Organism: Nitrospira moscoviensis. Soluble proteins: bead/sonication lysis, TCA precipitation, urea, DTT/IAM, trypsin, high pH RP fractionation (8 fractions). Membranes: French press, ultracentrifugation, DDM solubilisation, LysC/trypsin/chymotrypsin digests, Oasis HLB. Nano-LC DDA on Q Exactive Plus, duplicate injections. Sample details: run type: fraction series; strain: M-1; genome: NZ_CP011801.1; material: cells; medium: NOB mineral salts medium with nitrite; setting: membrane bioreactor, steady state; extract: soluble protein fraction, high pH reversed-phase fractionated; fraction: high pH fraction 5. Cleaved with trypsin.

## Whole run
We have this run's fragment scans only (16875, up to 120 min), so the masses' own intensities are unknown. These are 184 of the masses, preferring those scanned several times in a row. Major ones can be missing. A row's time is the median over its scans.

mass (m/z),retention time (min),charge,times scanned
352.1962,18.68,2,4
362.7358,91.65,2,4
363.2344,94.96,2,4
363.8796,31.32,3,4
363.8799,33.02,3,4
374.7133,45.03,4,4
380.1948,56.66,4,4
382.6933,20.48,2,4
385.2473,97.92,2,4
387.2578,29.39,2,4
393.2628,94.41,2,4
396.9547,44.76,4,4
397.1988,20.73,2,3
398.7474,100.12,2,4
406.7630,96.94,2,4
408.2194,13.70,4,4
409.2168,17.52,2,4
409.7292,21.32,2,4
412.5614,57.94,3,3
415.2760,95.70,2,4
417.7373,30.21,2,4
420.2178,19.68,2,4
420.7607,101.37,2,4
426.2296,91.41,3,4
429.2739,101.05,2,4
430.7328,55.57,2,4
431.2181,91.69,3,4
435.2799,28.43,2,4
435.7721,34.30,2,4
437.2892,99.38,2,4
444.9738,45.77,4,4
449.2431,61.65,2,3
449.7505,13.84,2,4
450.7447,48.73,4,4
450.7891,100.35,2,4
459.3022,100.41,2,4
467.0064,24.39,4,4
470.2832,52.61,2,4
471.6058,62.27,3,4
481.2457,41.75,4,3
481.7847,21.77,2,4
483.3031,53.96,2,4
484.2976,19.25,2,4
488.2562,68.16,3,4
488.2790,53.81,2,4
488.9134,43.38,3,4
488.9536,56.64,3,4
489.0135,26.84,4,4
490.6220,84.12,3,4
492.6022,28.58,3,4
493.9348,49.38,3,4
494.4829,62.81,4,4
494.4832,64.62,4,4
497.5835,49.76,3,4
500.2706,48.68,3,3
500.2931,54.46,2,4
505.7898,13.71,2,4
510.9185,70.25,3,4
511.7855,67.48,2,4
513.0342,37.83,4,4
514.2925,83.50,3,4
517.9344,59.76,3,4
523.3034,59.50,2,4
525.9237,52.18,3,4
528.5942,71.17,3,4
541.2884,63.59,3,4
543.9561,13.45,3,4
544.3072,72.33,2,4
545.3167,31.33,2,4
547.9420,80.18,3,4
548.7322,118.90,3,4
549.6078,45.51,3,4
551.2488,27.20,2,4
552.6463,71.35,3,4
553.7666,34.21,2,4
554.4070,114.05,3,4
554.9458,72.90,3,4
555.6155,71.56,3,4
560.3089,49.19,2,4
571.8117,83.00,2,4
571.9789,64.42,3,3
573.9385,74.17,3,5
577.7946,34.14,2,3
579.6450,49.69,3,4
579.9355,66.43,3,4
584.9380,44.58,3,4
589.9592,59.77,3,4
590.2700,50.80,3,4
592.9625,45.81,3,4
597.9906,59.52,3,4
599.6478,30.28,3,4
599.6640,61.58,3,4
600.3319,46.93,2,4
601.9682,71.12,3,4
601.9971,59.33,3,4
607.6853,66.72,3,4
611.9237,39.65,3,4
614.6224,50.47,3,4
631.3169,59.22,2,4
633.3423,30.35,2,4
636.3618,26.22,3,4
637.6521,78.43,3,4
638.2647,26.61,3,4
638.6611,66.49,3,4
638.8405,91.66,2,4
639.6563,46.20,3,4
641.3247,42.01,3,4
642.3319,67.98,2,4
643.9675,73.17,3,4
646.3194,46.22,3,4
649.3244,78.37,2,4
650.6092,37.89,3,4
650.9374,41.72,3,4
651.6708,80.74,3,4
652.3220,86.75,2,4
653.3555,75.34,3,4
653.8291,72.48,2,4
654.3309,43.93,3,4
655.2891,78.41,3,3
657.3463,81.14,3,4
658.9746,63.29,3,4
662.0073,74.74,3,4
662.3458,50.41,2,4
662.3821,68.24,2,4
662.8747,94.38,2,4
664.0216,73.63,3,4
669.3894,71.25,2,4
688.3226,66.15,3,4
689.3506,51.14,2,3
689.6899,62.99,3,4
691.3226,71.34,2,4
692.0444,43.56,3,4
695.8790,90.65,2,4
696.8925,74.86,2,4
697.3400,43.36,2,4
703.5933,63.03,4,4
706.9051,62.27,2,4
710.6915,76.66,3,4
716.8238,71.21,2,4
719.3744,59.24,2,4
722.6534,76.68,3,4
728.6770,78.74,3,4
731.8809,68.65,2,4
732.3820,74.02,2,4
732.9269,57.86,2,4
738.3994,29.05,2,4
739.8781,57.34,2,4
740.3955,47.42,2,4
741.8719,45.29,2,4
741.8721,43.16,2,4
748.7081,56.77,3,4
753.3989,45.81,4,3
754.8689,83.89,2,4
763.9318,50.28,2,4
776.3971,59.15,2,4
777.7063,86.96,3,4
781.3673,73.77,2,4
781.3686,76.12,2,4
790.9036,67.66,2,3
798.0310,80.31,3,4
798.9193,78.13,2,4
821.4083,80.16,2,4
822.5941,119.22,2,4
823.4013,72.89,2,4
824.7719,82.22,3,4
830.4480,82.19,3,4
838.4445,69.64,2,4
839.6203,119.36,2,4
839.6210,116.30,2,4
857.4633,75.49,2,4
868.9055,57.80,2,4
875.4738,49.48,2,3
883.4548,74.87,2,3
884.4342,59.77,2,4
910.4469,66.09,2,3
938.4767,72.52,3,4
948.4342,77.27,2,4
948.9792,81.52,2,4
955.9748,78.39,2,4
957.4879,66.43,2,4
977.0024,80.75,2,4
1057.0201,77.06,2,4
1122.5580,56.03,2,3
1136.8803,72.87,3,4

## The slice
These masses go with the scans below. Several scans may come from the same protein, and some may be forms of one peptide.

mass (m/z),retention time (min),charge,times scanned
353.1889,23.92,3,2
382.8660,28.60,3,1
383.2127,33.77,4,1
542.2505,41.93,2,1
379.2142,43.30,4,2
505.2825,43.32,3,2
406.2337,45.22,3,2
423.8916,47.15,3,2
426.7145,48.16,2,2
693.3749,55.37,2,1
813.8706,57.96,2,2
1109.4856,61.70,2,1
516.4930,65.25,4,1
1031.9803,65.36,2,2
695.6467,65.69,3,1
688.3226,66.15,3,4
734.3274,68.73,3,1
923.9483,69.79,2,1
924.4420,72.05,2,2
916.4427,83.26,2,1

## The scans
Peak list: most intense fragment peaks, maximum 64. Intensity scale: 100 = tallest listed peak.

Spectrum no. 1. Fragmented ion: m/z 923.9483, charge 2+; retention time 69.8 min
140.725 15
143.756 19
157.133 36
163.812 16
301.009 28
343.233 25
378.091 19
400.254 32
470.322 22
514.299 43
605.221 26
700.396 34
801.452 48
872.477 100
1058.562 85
Identified fragments: y9 872.477 | y10 1058.562 | y8 801.452 | y5 514.299 | a2 157.133 | y7 700.396 | y4 400.254 | y3 343.233
Shortlist:
1. AIDDM(+15.99)NLWATSVNGPVK	90%
Protein: Plastocyanin-like domain-containing protein (NITMOv2_3660, A0A0K2GHG0)

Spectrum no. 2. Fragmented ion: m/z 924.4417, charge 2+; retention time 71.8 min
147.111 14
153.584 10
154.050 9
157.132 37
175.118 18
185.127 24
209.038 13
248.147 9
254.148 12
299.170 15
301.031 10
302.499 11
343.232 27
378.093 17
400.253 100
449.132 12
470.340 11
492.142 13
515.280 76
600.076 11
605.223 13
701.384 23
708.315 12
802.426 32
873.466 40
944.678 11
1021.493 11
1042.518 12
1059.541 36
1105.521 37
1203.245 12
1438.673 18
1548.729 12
Compared with scan 1, the neutral mass is about 0.99 Da heavier. The peaks in common include scan 1's y3 and y4. Shifted by that mass: scan 1's y5 to 515.280, y7 to 701.384, y8 to 802.426, y9 to 873.466, y10 to 1059.541.
Identified fragments: y4 400.253 | y5 515.280 | y9 873.466 | a2 157.132 | y10 1059.541 | y8 802.426 | y3 343.232 | b2 185.127 | y7 701.384 | internal-DDM(+15.99) 378.093 | y1 147.111 | y10-NH3 1042.518 | internal-GPV 254.148 | y14 1548.729
Shortlist:
1. AIDDM(+15.99)NLWATSVN(+0.98)GPVK	99%
Protein: Plastocyanin-like domain-containing protein (NITMOv2_3660, A0A0K2GHG0)

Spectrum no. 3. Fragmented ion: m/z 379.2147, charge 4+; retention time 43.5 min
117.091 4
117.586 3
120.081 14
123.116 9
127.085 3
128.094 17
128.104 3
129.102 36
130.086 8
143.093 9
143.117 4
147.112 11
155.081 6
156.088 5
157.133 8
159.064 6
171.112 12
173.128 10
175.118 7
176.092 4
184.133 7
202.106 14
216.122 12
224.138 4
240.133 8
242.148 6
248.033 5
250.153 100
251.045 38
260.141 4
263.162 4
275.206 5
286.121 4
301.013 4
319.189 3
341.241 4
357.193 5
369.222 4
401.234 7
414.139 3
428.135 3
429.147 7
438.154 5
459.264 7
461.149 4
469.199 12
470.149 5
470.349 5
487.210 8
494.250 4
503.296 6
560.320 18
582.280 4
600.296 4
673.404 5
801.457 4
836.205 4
Identified fragments: y1-H2O 129.102 | y5 560.320 | b4-H2O 469.199 | y1 147.112 | b4 487.210 | y1-NH3 130.086 | b2-H2O 240.133 | y8^2+ 401.234 | internal-LGA 242.148 | y4 503.296 | y2 275.206 | y6 673.404 | b6^2+ 357.193 | y8 801.457 | b5 600.296 | b5-H2O 582.280 | internal-GPM 286.121
Shortlist:
1. EKNDLLGALGPMKK	99%
Protein: Hemoglobin-like protein HbN (Modular protein) (Modular protein) (NITMOv2_4131, A0A0K2GHS1) (or a close relative)

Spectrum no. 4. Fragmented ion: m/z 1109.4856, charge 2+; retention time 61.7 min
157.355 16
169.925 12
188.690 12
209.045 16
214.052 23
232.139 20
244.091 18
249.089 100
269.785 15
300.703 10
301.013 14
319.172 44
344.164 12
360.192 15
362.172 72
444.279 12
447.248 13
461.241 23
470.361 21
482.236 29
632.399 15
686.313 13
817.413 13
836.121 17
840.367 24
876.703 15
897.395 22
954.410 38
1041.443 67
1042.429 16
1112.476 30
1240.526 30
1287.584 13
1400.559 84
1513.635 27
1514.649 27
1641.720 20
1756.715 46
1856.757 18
Identified fragments: b2 249.089 | y13 1400.559 | b3 362.172 | y10 1041.443 | y16 1756.715 | y3 319.172 | y9 954.410 | y12 1240.526 | y11 1112.476 | y4 482.236 | y14 M+1 1514.649 | y14 1513.635 | y7 840.367 | b4 461.241 | y8 897.395 | y15 1641.720 | y2 232.139 | internal-DQ 244.091 | internal-M(+15.99)LV 360.192 | b6-H2O 686.313 | b7 817.413 | b3-H2O 344.164
Shortlist:
1. TM(+15.99)LVDQIC(+57.02)QASGGPC(+57.02)TYSGR isolated at M+1	99%
Protein: Hemoglobin-like protein HbN (Modular protein) (Modular protein) (NITMOv2_4131, A0A0K2GHS1) (or a close relative)

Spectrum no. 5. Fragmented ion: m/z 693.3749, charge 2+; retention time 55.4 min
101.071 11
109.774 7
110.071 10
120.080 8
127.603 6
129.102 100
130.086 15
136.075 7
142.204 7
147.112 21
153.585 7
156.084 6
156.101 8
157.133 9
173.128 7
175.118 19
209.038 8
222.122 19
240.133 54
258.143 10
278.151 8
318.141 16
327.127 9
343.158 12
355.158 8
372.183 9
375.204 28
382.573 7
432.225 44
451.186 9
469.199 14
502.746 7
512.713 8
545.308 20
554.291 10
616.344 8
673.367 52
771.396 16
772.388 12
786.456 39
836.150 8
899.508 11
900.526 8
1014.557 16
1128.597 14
Relative to scan 3, the neutral mass is about 128.09 Da lighter. The peaks in common include scan 3's y1. Shifted by that mass: scan 3's y4 to 375.204 (y3 here), y5 to 432.225 (y4 here), y6 to 545.308 (y5 here), y8 to 673.367 (y7 here).
Identified fragments: y1-H2O 129.102 | b2-H2O 240.133 | y7 673.367 | y4 432.225 | y8 786.456 | y3 375.204 | y1 147.112 | y5 545.308 | y10 1014.557 | y1-NH3 130.086 | b4-H2O 469.199 | y11 1128.597 | internal-NDL 343.158 | b2 258.143 | b3 372.183 | b3-NH3 355.158 | y2 278.151 | y6 616.344
Shortlist:
1. EKNDLLGALGPMK	99%
Protein: Hemoglobin-like protein HbN (Modular protein) (Modular protein) (NITMOv2_4131, A0A0K2GHS1) (or a close relative)

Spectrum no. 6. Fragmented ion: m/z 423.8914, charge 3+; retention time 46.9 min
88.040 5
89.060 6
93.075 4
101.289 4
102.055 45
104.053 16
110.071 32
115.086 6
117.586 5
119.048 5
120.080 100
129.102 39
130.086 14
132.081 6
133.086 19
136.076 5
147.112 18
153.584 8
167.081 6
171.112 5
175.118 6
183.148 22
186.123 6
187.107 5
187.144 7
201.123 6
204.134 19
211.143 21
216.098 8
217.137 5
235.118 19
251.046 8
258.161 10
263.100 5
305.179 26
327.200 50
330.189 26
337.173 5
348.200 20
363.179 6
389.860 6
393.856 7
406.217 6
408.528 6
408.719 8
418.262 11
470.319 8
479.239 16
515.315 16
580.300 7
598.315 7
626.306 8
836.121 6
Identified fragments: imm(F) 120.080 | imm(E) 102.055 | y1-H2O 129.102 | imm(H) 110.071 | b3-H2O 330.189 | y3 305.179 | internal-PI-CO 183.148 | internal-PI 211.143 | b3 348.200 | b2 235.118 | y2 204.134 | y1 147.112 | y5 515.315 | b4 479.239 | imm(M) 104.053 | y1-NH3 130.086 | y4 418.262 | y5^2+ 258.161 | b5 626.306 | a5 598.315 | y4-NH3^2+ 201.123 | y2-H2O 186.123 | y2-NH3 187.107
Shortlist:
1. HPIMFEPLTGK	99%
Protein: Plastocyanin-like domain-containing protein (NITMOv2_3660, A0A0K2GHG0)

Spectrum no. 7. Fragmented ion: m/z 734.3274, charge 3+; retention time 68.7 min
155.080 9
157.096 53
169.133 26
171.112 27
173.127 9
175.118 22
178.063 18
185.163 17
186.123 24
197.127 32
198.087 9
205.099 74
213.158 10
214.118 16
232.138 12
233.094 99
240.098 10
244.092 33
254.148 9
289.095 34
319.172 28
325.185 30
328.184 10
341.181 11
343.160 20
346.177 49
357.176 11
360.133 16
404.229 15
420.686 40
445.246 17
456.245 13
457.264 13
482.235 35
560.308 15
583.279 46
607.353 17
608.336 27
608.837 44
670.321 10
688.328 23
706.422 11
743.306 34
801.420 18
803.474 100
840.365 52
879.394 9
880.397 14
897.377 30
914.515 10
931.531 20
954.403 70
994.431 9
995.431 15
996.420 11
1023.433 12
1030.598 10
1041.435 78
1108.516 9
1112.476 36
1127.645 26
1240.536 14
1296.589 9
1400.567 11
Identified fragments: b2 233.094 | y10 1041.435 | a2 205.099 | y9 954.403 | y7 840.365 | b3 346.177 | y5 583.279 | y7^2+ 420.686 | y11 1112.476 | y4 482.235 | internal-C(+57.02)Q 289.095 | y6 743.306 | internal-DQ 244.092 | y8 897.377 | y3 319.172 | b6 688.328 | y1 175.118 | internal-VDQ 343.160 | b7 801.420 | internal-LV-CO 185.163 | b4 445.246 | internal-C(+57.02)QA 360.133 | y12 1240.536 | internal-LVDQ 456.245 | y10-H2O 1023.433 | y2 232.138 | y13 1400.567 | internal-DQI 357.176 | internal-LVD 328.184 | internal-LV 213.158 | b6-H2O 670.321 | internal-GP 155.080
Shortlist:
1. TMLVDQIC(+57.02)QASGGPC(+57.02)TYSGR	99%
Protein: Hemoglobin-like protein HbN (Modular protein) (Modular protein) (NITMOv2_4131, A0A0K2GHS1) (or a close relative)

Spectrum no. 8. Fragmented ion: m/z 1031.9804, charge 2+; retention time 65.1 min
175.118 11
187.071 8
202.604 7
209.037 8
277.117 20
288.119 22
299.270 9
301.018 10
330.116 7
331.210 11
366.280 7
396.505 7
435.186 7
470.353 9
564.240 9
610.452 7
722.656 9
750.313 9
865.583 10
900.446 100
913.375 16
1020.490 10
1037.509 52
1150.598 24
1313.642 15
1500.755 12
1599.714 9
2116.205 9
Identified fragments: y8 900.446 | y9 1037.509 | y10 1150.598 | b3 288.119 | internal-EF 277.117 | b7 913.375 | y11 1313.642 | y1 175.118 | y3 331.210 | y9-NH3 1020.490 | b6 750.313 | b5 564.240 | internal-GE 187.071 | b4 435.186
Shortlist:
1. TGEFEWYIHPNTQEGVR	99%
Protein: Plastocyanin-like domain-containing protein (NITMOv2_3660, A0A0K2GHG0)

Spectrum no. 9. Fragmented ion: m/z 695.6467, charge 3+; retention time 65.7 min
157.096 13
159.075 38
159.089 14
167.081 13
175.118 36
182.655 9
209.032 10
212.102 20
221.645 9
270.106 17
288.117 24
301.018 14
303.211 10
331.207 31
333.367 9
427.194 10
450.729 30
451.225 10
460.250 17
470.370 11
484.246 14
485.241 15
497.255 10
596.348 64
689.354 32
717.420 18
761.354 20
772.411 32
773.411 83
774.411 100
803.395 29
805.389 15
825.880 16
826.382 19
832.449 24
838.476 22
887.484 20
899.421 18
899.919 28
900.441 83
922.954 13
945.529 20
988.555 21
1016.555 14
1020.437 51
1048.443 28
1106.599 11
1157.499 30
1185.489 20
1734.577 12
Relative to scan 8, this peptide measures about 21.97 Da heavier. Shared peaks include scan 8's b3, y1, y3 and y8.
Identified fragments: y8 900.441 | a8 1020.437 | b2 159.075 | y1 175.118 | y6 689.354 | y3 331.207 | a9 1157.499 | y8^2+ 450.729 | y7 803.395 | y14^2+ M+1 899.919 | b8 1048.443 | b3 288.117 | b9 1185.489 | y13^2+ M+1 826.382 | y14^2+ 899.421 | b3-H2O 270.106 | y4 460.250 | y13^2+ 825.880 | imm(W) 159.089
Shortlist:
1. TGEFEWYIHPNTQEGVR plus a sodium ion in place of a proton (+21.982 Da), site not determined	90%
Protein: Plastocyanin-like domain-containing protein (NITMOv2_3660, A0A0K2GHG0)

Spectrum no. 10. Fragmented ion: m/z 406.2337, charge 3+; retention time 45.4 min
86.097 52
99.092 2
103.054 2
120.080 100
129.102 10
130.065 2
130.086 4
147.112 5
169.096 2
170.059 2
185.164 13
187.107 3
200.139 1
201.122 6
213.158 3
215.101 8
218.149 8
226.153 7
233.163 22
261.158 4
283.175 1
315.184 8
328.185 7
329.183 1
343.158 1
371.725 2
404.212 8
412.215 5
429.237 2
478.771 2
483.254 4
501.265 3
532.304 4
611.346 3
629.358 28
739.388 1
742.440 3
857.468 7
Identified fragments: imm(F) 120.080 | imm(L/I) 86.097 | y6 629.358 | a2 233.163 | internal-LV-CO 185.164 | y1-H2O 129.102 | y2 218.149 | y6^2+ 315.184 | internal-VD 215.101 | y4 404.212 | internal-PK 226.153 | y8 857.468 | internal-LVD 328.185 | y2-NH3 201.122 | internal-PKGE 412.215 | y1 147.112 | b2 261.158 | internal-PKGEA 483.254 | y1-NH3 130.086 | y5 532.304 | internal-LV 213.158 | y7 742.440 | y6-H2O 611.346 | internal-VD-CO 187.107 | y8^2+ 429.237 | y7^2+ 371.725 | y9^2+ 478.771 | y3-H2O 329.183 | internal-PKG 283.175 | y2-H2O 200.139
Shortlist:
1. FLVDIPKGEAK	99%
Protein: Hemoglobin-like protein HbN (Modular protein) (Modular protein) (NITMOv2_4131, A0A0K2GHS1) (or a close relative)

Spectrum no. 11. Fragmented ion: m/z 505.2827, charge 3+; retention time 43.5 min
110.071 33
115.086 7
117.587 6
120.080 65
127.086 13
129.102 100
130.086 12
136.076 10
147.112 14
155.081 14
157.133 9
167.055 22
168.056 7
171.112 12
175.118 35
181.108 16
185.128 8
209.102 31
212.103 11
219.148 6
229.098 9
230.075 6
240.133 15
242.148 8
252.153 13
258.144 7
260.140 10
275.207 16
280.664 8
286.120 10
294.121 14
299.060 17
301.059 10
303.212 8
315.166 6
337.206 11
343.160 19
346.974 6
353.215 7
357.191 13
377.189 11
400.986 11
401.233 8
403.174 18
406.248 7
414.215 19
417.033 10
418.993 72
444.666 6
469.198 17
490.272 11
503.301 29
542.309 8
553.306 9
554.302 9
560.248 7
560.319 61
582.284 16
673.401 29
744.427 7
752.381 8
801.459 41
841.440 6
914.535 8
The same neutral mass as scan 3, at another charge and at about the same time. Recurring here: that scan's b6^2+, y1, y2, y4, y5, y6, y8 and y8^2+.
Identified fragments: y1-H2O 129.102 | y5 560.319 | y8 801.459 | y6 673.401 | y4 503.301 | internal-NDL 343.160 | internal-GPMK 414.215 | b4-H2O 469.198 | y2 275.207 | b5-H2O 582.284 | b2-H2O 240.133 | y1 147.112 | y4^2+ 252.153 | b6^2+ 357.191 | y1-NH3 130.086 | b7-NH3^2+ 377.189 | y6^2+ 337.206 | internal-GPM 286.120 | internal-LGA 242.148 | y9 914.535 | y8^2+ 401.233 | b7-H2O 752.381 | y5^2+ 280.664 | y3 406.248 | b2 258.144 | b8 841.440
Shortlist:
1. EKNDLLGALGPMKK	99%
Protein: Hemoglobin-like protein HbN (Modular protein) (Modular protein) (NITMOv2_4131, A0A0K2GHS1) (or a close relative)

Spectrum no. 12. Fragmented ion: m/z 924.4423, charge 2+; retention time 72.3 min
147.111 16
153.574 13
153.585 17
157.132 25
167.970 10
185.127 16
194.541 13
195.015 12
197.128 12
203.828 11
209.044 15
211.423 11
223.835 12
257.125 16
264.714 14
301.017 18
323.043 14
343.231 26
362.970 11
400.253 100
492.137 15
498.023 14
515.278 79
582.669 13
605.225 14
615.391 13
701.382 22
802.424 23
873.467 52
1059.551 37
Same precursor as scan 2 and at about the same time. Shared peaks include that scan's y1, y3, y4, y5, y7, y8, y9 and y10.
Identified fragments: y4 400.253 | y5 515.278 | y9 873.467 | y10 1059.551 | y3 343.231 | a2 157.132 | y8 802.424 | y7 701.382 | y1 147.111 | b2 185.127 | internal-DDM(+15.99)N 492.137 | internal-PV 197.128
Shortlist:
1. AIDDM(+15.99)NLWATSVN(+0.98)GPVK	99%
Protein: Plastocyanin-like domain-containing protein (NITMOv2_3660, A0A0K2GHG0)

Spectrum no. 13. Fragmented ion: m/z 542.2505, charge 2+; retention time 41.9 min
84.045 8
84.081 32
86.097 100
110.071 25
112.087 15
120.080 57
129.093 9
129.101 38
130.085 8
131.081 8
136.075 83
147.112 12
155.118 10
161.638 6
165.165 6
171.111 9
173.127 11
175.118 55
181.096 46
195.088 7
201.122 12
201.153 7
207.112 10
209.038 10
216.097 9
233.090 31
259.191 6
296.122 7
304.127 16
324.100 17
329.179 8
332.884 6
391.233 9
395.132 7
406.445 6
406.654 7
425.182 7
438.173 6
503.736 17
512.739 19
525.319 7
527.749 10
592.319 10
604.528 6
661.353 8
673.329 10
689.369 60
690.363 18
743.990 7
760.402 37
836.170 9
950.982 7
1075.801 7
Identified fragments: imm(Y) 136.075 | y7 689.369 | imm(F) 120.080 | y1 175.118 | y8 760.402 | b2 324.100 | imm(R-NH3) 112.087 | y6 592.319 | b3 395.132
Shortlist:
1. YC(+57.02)APGGFGVR	90%
Protein: Biotin carboxylase (accC, A0A0K2GCB2)

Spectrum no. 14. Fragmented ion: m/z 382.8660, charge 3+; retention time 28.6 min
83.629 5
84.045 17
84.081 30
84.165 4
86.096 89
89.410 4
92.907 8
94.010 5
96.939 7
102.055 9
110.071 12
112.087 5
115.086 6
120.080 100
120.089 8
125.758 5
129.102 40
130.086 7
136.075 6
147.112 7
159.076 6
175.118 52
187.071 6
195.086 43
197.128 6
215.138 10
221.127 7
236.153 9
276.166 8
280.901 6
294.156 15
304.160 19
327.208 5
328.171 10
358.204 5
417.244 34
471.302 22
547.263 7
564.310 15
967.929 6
Identified fragments: imm(F) 120.080 | imm(L/I) 86.096 | y1 175.118 | b2 195.086 | y3 417.244 | y2 304.160 | imm(E-H2O) 84.045 | b3 294.156 | y4 564.310 | imm(H) 110.071 | imm(E) 102.055 | imm(R-NH3) 112.087
Shortlist:
1. GHVSTTFLER	99%
Protein: Biotin carboxylase (accC, A0A0K2GCB2)

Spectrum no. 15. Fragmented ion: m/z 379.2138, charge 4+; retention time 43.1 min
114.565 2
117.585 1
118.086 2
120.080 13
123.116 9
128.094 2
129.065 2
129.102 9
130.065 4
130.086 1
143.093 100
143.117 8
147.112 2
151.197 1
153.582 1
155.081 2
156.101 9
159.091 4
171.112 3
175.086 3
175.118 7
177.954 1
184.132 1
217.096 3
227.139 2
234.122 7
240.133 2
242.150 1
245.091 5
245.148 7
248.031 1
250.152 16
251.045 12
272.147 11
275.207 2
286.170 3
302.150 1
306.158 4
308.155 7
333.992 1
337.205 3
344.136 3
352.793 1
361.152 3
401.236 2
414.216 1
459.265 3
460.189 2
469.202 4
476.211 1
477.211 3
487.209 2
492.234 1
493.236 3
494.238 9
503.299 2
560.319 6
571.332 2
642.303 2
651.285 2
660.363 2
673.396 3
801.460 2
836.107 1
The same neutral mass as scan 11, in a different charge state and at about the same time. The peaks in common include scan 11's y1, y2, y4, y5, y6, y6^2+, y8 and y8^2+.
Identified fragments: y5-NH3^2+ 272.147 | y1-H2O 129.102 | y5 560.319 | b4-H2O 469.202 | y6^2+ 337.205 | y6 673.396 | y8^2+ 401.236 | b2-H2O 240.133 | y8 801.460 | b4 487.209 | y4 503.299 | y1 147.112 | y2 275.207 | y1-NH3 130.086
Shortlist:
1. EKNDLLGALGPMKK	90%
Protein: Hemoglobin-like protein HbN (Modular protein) (Modular protein) (NITMOv2_4131, A0A0K2GHS1) (or a close relative)

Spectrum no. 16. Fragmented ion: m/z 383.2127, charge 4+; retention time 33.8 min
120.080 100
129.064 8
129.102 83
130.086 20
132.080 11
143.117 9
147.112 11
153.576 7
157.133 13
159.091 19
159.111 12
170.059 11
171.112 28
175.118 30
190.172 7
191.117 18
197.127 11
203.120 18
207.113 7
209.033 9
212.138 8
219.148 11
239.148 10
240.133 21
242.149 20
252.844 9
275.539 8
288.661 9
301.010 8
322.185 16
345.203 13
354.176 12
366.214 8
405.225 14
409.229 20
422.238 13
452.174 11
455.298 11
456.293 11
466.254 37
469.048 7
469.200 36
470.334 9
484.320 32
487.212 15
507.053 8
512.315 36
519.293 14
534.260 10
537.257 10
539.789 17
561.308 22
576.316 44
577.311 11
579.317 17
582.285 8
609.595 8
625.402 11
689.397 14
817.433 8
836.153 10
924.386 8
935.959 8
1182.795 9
Against scan 3, the neutral mass is about 15.99 Da heavier. The peaks in common include scan 3's b4 and y1. Shifted by that mass, divided by the ion's charge: scan 3's y4 to 519.293, y5 to 576.316, y6 to 689.397, y8^2+ to 409.229.
Identified fragments: y1-H2O 129.102 | y5 576.316 | y5-CH4SO 512.315 | b4-H2O 469.200 | b2-H2O 240.133 | y8^2+ 409.229 | y1-NH3 130.086 | internal-LGA 242.149 | b4 487.212 | y6 689.397 | y4 519.293 | y3 422.238 | y6^2+ 345.203 | b3-H2O 354.176 | y4-CH4SO 455.298 | y6-CH4SO 625.402 | y1 147.112 | y5^2+ 288.661 | b5-H2O 582.285
Shortlist:
1. EKNDLLGALGPM(+15.99)KK	99%
Protein: Hemoglobin-like protein HbN (Modular protein) (Modular protein) (NITMOv2_4131, A0A0K2GHS1) (or a close relative)

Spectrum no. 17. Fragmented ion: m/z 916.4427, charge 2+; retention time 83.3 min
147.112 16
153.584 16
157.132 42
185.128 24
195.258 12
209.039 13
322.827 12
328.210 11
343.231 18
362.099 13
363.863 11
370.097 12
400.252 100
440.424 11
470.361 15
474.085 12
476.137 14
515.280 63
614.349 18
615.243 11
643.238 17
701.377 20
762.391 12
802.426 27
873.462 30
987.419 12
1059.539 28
Relative to scan 2, this peptide measures about 16.00 Da lighter. The peaks in common include scan 2's y1, y3, y4, y5, y7, y8, y9 and y10.
Identified fragments: y4 400.252 | y5 515.280 | a2 157.132 | y9 873.462 | y10 1059.539 | y8 802.426 | b2 185.128 | y7 701.377 | y3 343.231 | y6 614.349 | b6-NH3 643.238 | y1 147.112 | internal-DDM 362.099
Shortlist:
1. AIDDMNLWATSVN(+0.98)GPVK	99%
Protein: Plastocyanin-like domain-containing protein (NITMOv2_3660, A0A0K2GHG0)

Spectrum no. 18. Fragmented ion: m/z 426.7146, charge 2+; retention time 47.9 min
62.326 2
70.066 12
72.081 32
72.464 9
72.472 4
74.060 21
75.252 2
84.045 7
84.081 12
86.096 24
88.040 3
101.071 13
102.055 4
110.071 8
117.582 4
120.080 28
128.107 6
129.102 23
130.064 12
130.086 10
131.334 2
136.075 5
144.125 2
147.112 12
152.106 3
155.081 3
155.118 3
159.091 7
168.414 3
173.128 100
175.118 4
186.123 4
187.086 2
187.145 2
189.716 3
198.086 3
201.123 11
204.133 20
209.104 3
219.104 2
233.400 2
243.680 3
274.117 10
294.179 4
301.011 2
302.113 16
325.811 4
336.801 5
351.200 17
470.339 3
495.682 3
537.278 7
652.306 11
Identified fragments: a2 173.128 | imm(V) 72.081 | imm(F) 120.080 | y1-H2O 129.102 | a1 74.060 | y2 204.133 | y3 351.200 | internal-DW 302.113 | y1 147.112 | imm(K-NH3) 84.081 | y5 652.306 | b2 201.123 | internal-DW-CO 274.117 | y1-NH3 130.086 | imm(W) 159.091 | y4 537.278 | y2-H2O 186.123 | imm(D) 88.040
Shortlist:
1. TVDWFGK	60%
2. SLDWFGK	30%
The fragments do not clearly separate these candidates.
Protein: Plastocyanin-like domain-containing protein (NITMOv2_3660, A0A0K2GHG0), if the peptide is right

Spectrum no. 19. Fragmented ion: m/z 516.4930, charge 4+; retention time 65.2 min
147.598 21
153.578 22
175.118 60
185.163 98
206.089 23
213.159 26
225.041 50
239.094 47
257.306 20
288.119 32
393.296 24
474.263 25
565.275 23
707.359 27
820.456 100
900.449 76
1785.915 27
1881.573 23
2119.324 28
The same neutral mass as scan 8, at another charge and at about the same time. Recurring here: scan 8's b3, y1 and y8.
Identified fragments: y8 900.449 | y1 175.118 | b3 288.119
Shortlist:
1. TGEFEWYIHPNTQEGVR	60%
2. something unlisted	40%
Protein: Plastocyanin-like domain-containing protein (NITMOv2_3660, A0A0K2GHG0), if the peptide is right

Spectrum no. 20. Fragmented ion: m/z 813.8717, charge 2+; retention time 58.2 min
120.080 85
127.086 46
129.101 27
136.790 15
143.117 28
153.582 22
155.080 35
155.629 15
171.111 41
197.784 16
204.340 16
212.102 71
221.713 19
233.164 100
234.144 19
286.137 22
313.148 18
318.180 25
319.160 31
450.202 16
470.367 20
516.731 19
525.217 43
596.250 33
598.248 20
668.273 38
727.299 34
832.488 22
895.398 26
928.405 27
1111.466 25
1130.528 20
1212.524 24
Identified fragments: a2 233.164 | imm(F) 120.080 | y6 668.273 | y3 319.160 | y1-H2O 129.101 | y8 895.398 | y10 1111.466 | b3 318.180 | y11 1212.524 | internal-PTS 286.137 | y11-NH3^2+ 598.248 | y4 450.202
Shortlist:
1. FIGPTSENIAM(+15.99)MGDK	95%
2. FIGPTSENIAMM(+15.99)GDK	5%
Positional isomers that this scan does not fully resolve.
Protein: Biotin carboxylase (accC, A0A0K2GCB2)

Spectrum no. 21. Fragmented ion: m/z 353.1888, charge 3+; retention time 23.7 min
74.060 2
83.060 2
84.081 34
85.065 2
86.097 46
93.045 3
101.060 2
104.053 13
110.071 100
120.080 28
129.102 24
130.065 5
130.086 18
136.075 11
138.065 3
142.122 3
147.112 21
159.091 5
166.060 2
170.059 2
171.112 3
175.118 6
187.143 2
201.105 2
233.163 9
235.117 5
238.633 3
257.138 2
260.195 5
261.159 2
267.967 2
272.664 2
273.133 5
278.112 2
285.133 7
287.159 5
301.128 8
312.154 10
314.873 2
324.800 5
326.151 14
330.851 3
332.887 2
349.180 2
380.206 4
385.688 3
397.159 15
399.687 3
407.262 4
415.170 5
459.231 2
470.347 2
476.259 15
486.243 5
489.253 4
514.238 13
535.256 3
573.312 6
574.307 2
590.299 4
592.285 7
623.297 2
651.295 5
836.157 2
Identified fragments: imm(H) 110.071 | imm(L/I) 86.097 | imm(K-NH3) 84.081 | imm(F) 120.080 | y1-H2O 129.102 | y1 147.112 | y1-NH3 130.086 | b3-H2O 397.159 | b5^2+ 326.151 | b4 514.238 | imm(Y) 136.075 | internal-FI-CO 233.163 | b2 301.128 | internal-HF 285.133 | b3 415.170 | a2 273.133 | y2 260.195 | b5 651.295 | a4 486.243 | y3 407.262 | b6^2+ 399.687 | internal-YN 278.112 | internal-HF-CO 257.138 | y1^2+ 74.060 | a5 623.297 | internal-FI 261.159 | y4^2+ 272.664
Shortlist:
1. HYNVHFIK	99%
Protein: Plastocyanin-like domain-containing protein (NITMOv2_3660, A0A0K2GHG0)

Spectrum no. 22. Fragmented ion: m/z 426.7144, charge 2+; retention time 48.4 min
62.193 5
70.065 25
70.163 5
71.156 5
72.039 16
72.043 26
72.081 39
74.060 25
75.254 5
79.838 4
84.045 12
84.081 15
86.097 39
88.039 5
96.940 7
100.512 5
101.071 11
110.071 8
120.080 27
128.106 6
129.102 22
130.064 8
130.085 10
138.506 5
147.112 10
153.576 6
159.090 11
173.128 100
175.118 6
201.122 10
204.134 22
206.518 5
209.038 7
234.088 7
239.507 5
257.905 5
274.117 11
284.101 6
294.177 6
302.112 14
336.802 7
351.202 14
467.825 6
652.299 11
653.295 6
Identified fragments: a2 173.128 | imm(V) 72.081 | imm(F) 120.080 | a1 74.060 | y2 204.134 | y1-H2O 129.102 | imm(K-NH3) 84.081 | internal-DW 302.112 | y3 351.202 | y5 652.299 | imm(W) 159.090 | internal-DW-CO 274.117 | y1 147.112 | b2 201.122 | y1-NH3 130.085 | imm(D) 88.039
Shortlist:
1. TVDWFGK	35%
2. SLDWFGK	25%
3. something unlisted	40%
The fragments do not clearly separate these candidates.
Protein: Plastocyanin-like domain-containing protein (NITMOv2_3660, A0A0K2GHG0), if the peptide is right

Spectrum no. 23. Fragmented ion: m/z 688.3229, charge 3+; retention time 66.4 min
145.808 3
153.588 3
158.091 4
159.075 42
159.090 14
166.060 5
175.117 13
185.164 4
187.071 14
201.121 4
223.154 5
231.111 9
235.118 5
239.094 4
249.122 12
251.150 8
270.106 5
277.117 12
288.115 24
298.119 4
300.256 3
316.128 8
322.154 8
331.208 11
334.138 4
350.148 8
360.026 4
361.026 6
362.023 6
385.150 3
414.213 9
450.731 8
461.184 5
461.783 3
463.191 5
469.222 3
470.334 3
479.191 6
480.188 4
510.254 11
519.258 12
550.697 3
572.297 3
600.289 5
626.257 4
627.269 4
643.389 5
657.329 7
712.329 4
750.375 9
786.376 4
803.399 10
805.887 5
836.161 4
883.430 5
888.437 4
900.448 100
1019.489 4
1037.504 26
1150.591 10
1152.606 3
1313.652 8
The same neutral mass as scan 8, at another charge. Recurring here: scan 8's b3, y1, y3, y8, y9, y10 and y11.
Identified fragments: y8 900.448 | b2 159.075 | y9 1037.504 | b3 288.115 | imm(W) 159.090 | internal-GE 187.071 | y1 175.117 | internal-EF 277.117 | internal-EF-CO 249.122 | y9^2+ 519.258 | y9-H2O^2+ 510.254 | y3 331.208 | y10 1150.591 | y7 803.399 | y12^2+ 750.375 | internal-YIH 414.213 | y11 1313.652 | internal-EW 316.128 | internal-WY 350.148 | y8^2+ 450.731 | internal-WY-CO 322.154 | internal-IH 251.150 | y11^2+ 657.329 | internal-EWY 479.191 | b3-H2O 270.106 | y8-NH3 883.430 | internal-HP 235.118 | internal-IH-CO 223.154 | internal-WYIH 600.289 | y13-H2O^2+ 805.887 | internal-GEF 334.138 | y14^2+ 888.437 | y7-NH3 786.376 | internal-EW-H2O 298.119 | internal-FEWY 626.257 | y9-H2O 1019.489 | y1-NH3 158.091 | internal-PNTQEG 627.269
Shortlist:
1. TGEFEWYIHPNTQEGVR	99%
Protein: Plastocyanin-like domain-containing protein (NITMOv2_3660, A0A0K2GHG0)

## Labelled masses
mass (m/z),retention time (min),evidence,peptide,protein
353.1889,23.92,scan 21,HYNVHFIK,Plastocyanin-like domain-containing protein (A0A0K2GHG0)
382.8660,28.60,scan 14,GHVSTTFLER,accC
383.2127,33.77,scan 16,EKNDLLGALGPM(+15.99)KK,Hemoglobin-like protein HbN (Modular protein) (Modular protein) (A0A0K2GHS1) (or a close relative)
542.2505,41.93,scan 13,YC(+57.02)APGGFGVR,accC
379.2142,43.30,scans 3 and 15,EKNDLLGALGPMKK,Hemoglobin-like protein HbN (Modular protein) (Modular protein) (A0A0K2GHS1) (or a close relative)
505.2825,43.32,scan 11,EKNDLLGALGPMKK,Hemoglobin-like protein HbN (Modular protein) (Modular protein) (A0A0K2GHS1) (or a close relative)
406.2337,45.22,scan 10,FLVDIPKGEAK,Hemoglobin-like protein HbN (Modular protein) (Modular protein) (A0A0K2GHS1) (or a close relative)
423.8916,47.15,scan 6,HPIMFEPLTGK,Plastocyanin-like domain-containing protein (A0A0K2GHG0)
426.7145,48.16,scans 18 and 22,TVDWFGK (uncertain),"Plastocyanin-like domain-containing protein (A0A0K2GHG0), if the peptide is right"
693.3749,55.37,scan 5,EKNDLLGALGPMK,Hemoglobin-like protein HbN (Modular protein) (Modular protein) (A0A0K2GHS1) (or a close relative)
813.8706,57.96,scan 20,FIGPTSENIAM(+15.99)MGDK (site uncertain),accC
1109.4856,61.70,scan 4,TM(+15.99)LVDQIC(+57.02)QASGGPC(+57.02)TYSGR isolated at M+1,Hemoglobin-like protein HbN (Modular protein) (Modular protein) (A0A0K2GHS1) (or a close relative)
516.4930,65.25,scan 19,TGEFEWYIHPNTQEGVR (uncertain),"Plastocyanin-like domain-containing protein (A0A0K2GHG0), if the peptide is right"
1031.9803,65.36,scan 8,TGEFEWYIHPNTQEGVR,Plastocyanin-like domain-containing protein (A0A0K2GHG0)
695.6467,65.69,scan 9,"TGEFEWYIHPNTQEGVR and a sodium ion in place of a proton (+21.982 Da), position not fixed by the fragments",Plastocyanin-like domain-containing protein (A0A0K2GHG0)
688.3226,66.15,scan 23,TGEFEWYIHPNTQEGVR,Plastocyanin-like domain-containing protein (A0A0K2GHG0)
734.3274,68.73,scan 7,TMLVDQIC(+57.02)QASGGPC(+57.02)TYSGR,Hemoglobin-like protein HbN (Modular protein) (Modular protein) (A0A0K2GHS1) (or a close relative)
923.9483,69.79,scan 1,AIDDM(+15.99)NLWATSVNGPVK,Plastocyanin-like domain-containing protein (A0A0K2GHG0)
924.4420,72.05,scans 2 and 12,AIDDM(+15.99)NLWATSVN(+0.98)GPVK,Plastocyanin-like domain-containing protein (A0A0K2GHG0)
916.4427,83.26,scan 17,AIDDMNLWATSVN(+0.98)GPVK,Plastocyanin-like domain-containing protein (A0A0K2GHG0)

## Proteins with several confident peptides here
- Scans 1, 2, 6, 8, 9, 12, 17, 21 and 23: 4 peptides of Plastocyanin-like domain-containing protein (NITMOv2_3660, A0A0K2GHG0). These scans cover residues 262-278, 456-472, 662-672 and 733-740 of its 1614 residues. Scans 18, 19 and 22 may belong here too.
- Scans 3, 4, 5, 7, 10, 11, 15 and 16: 4 peptides of Hemoglobin-like protein HbN (Modular protein) (Modular protein) (NITMOv2_4131, A0A0K2GHS1). These scans cover residues 78-97, 133-146 and 173-183 of its 306 residues.
- Scans 13, 14 and 20: 3 peptides of Biotin carboxylase (accC, A0A0K2GCB2). These scans cover residues 102-116, 357-366 and 433-442 of its 446 residues.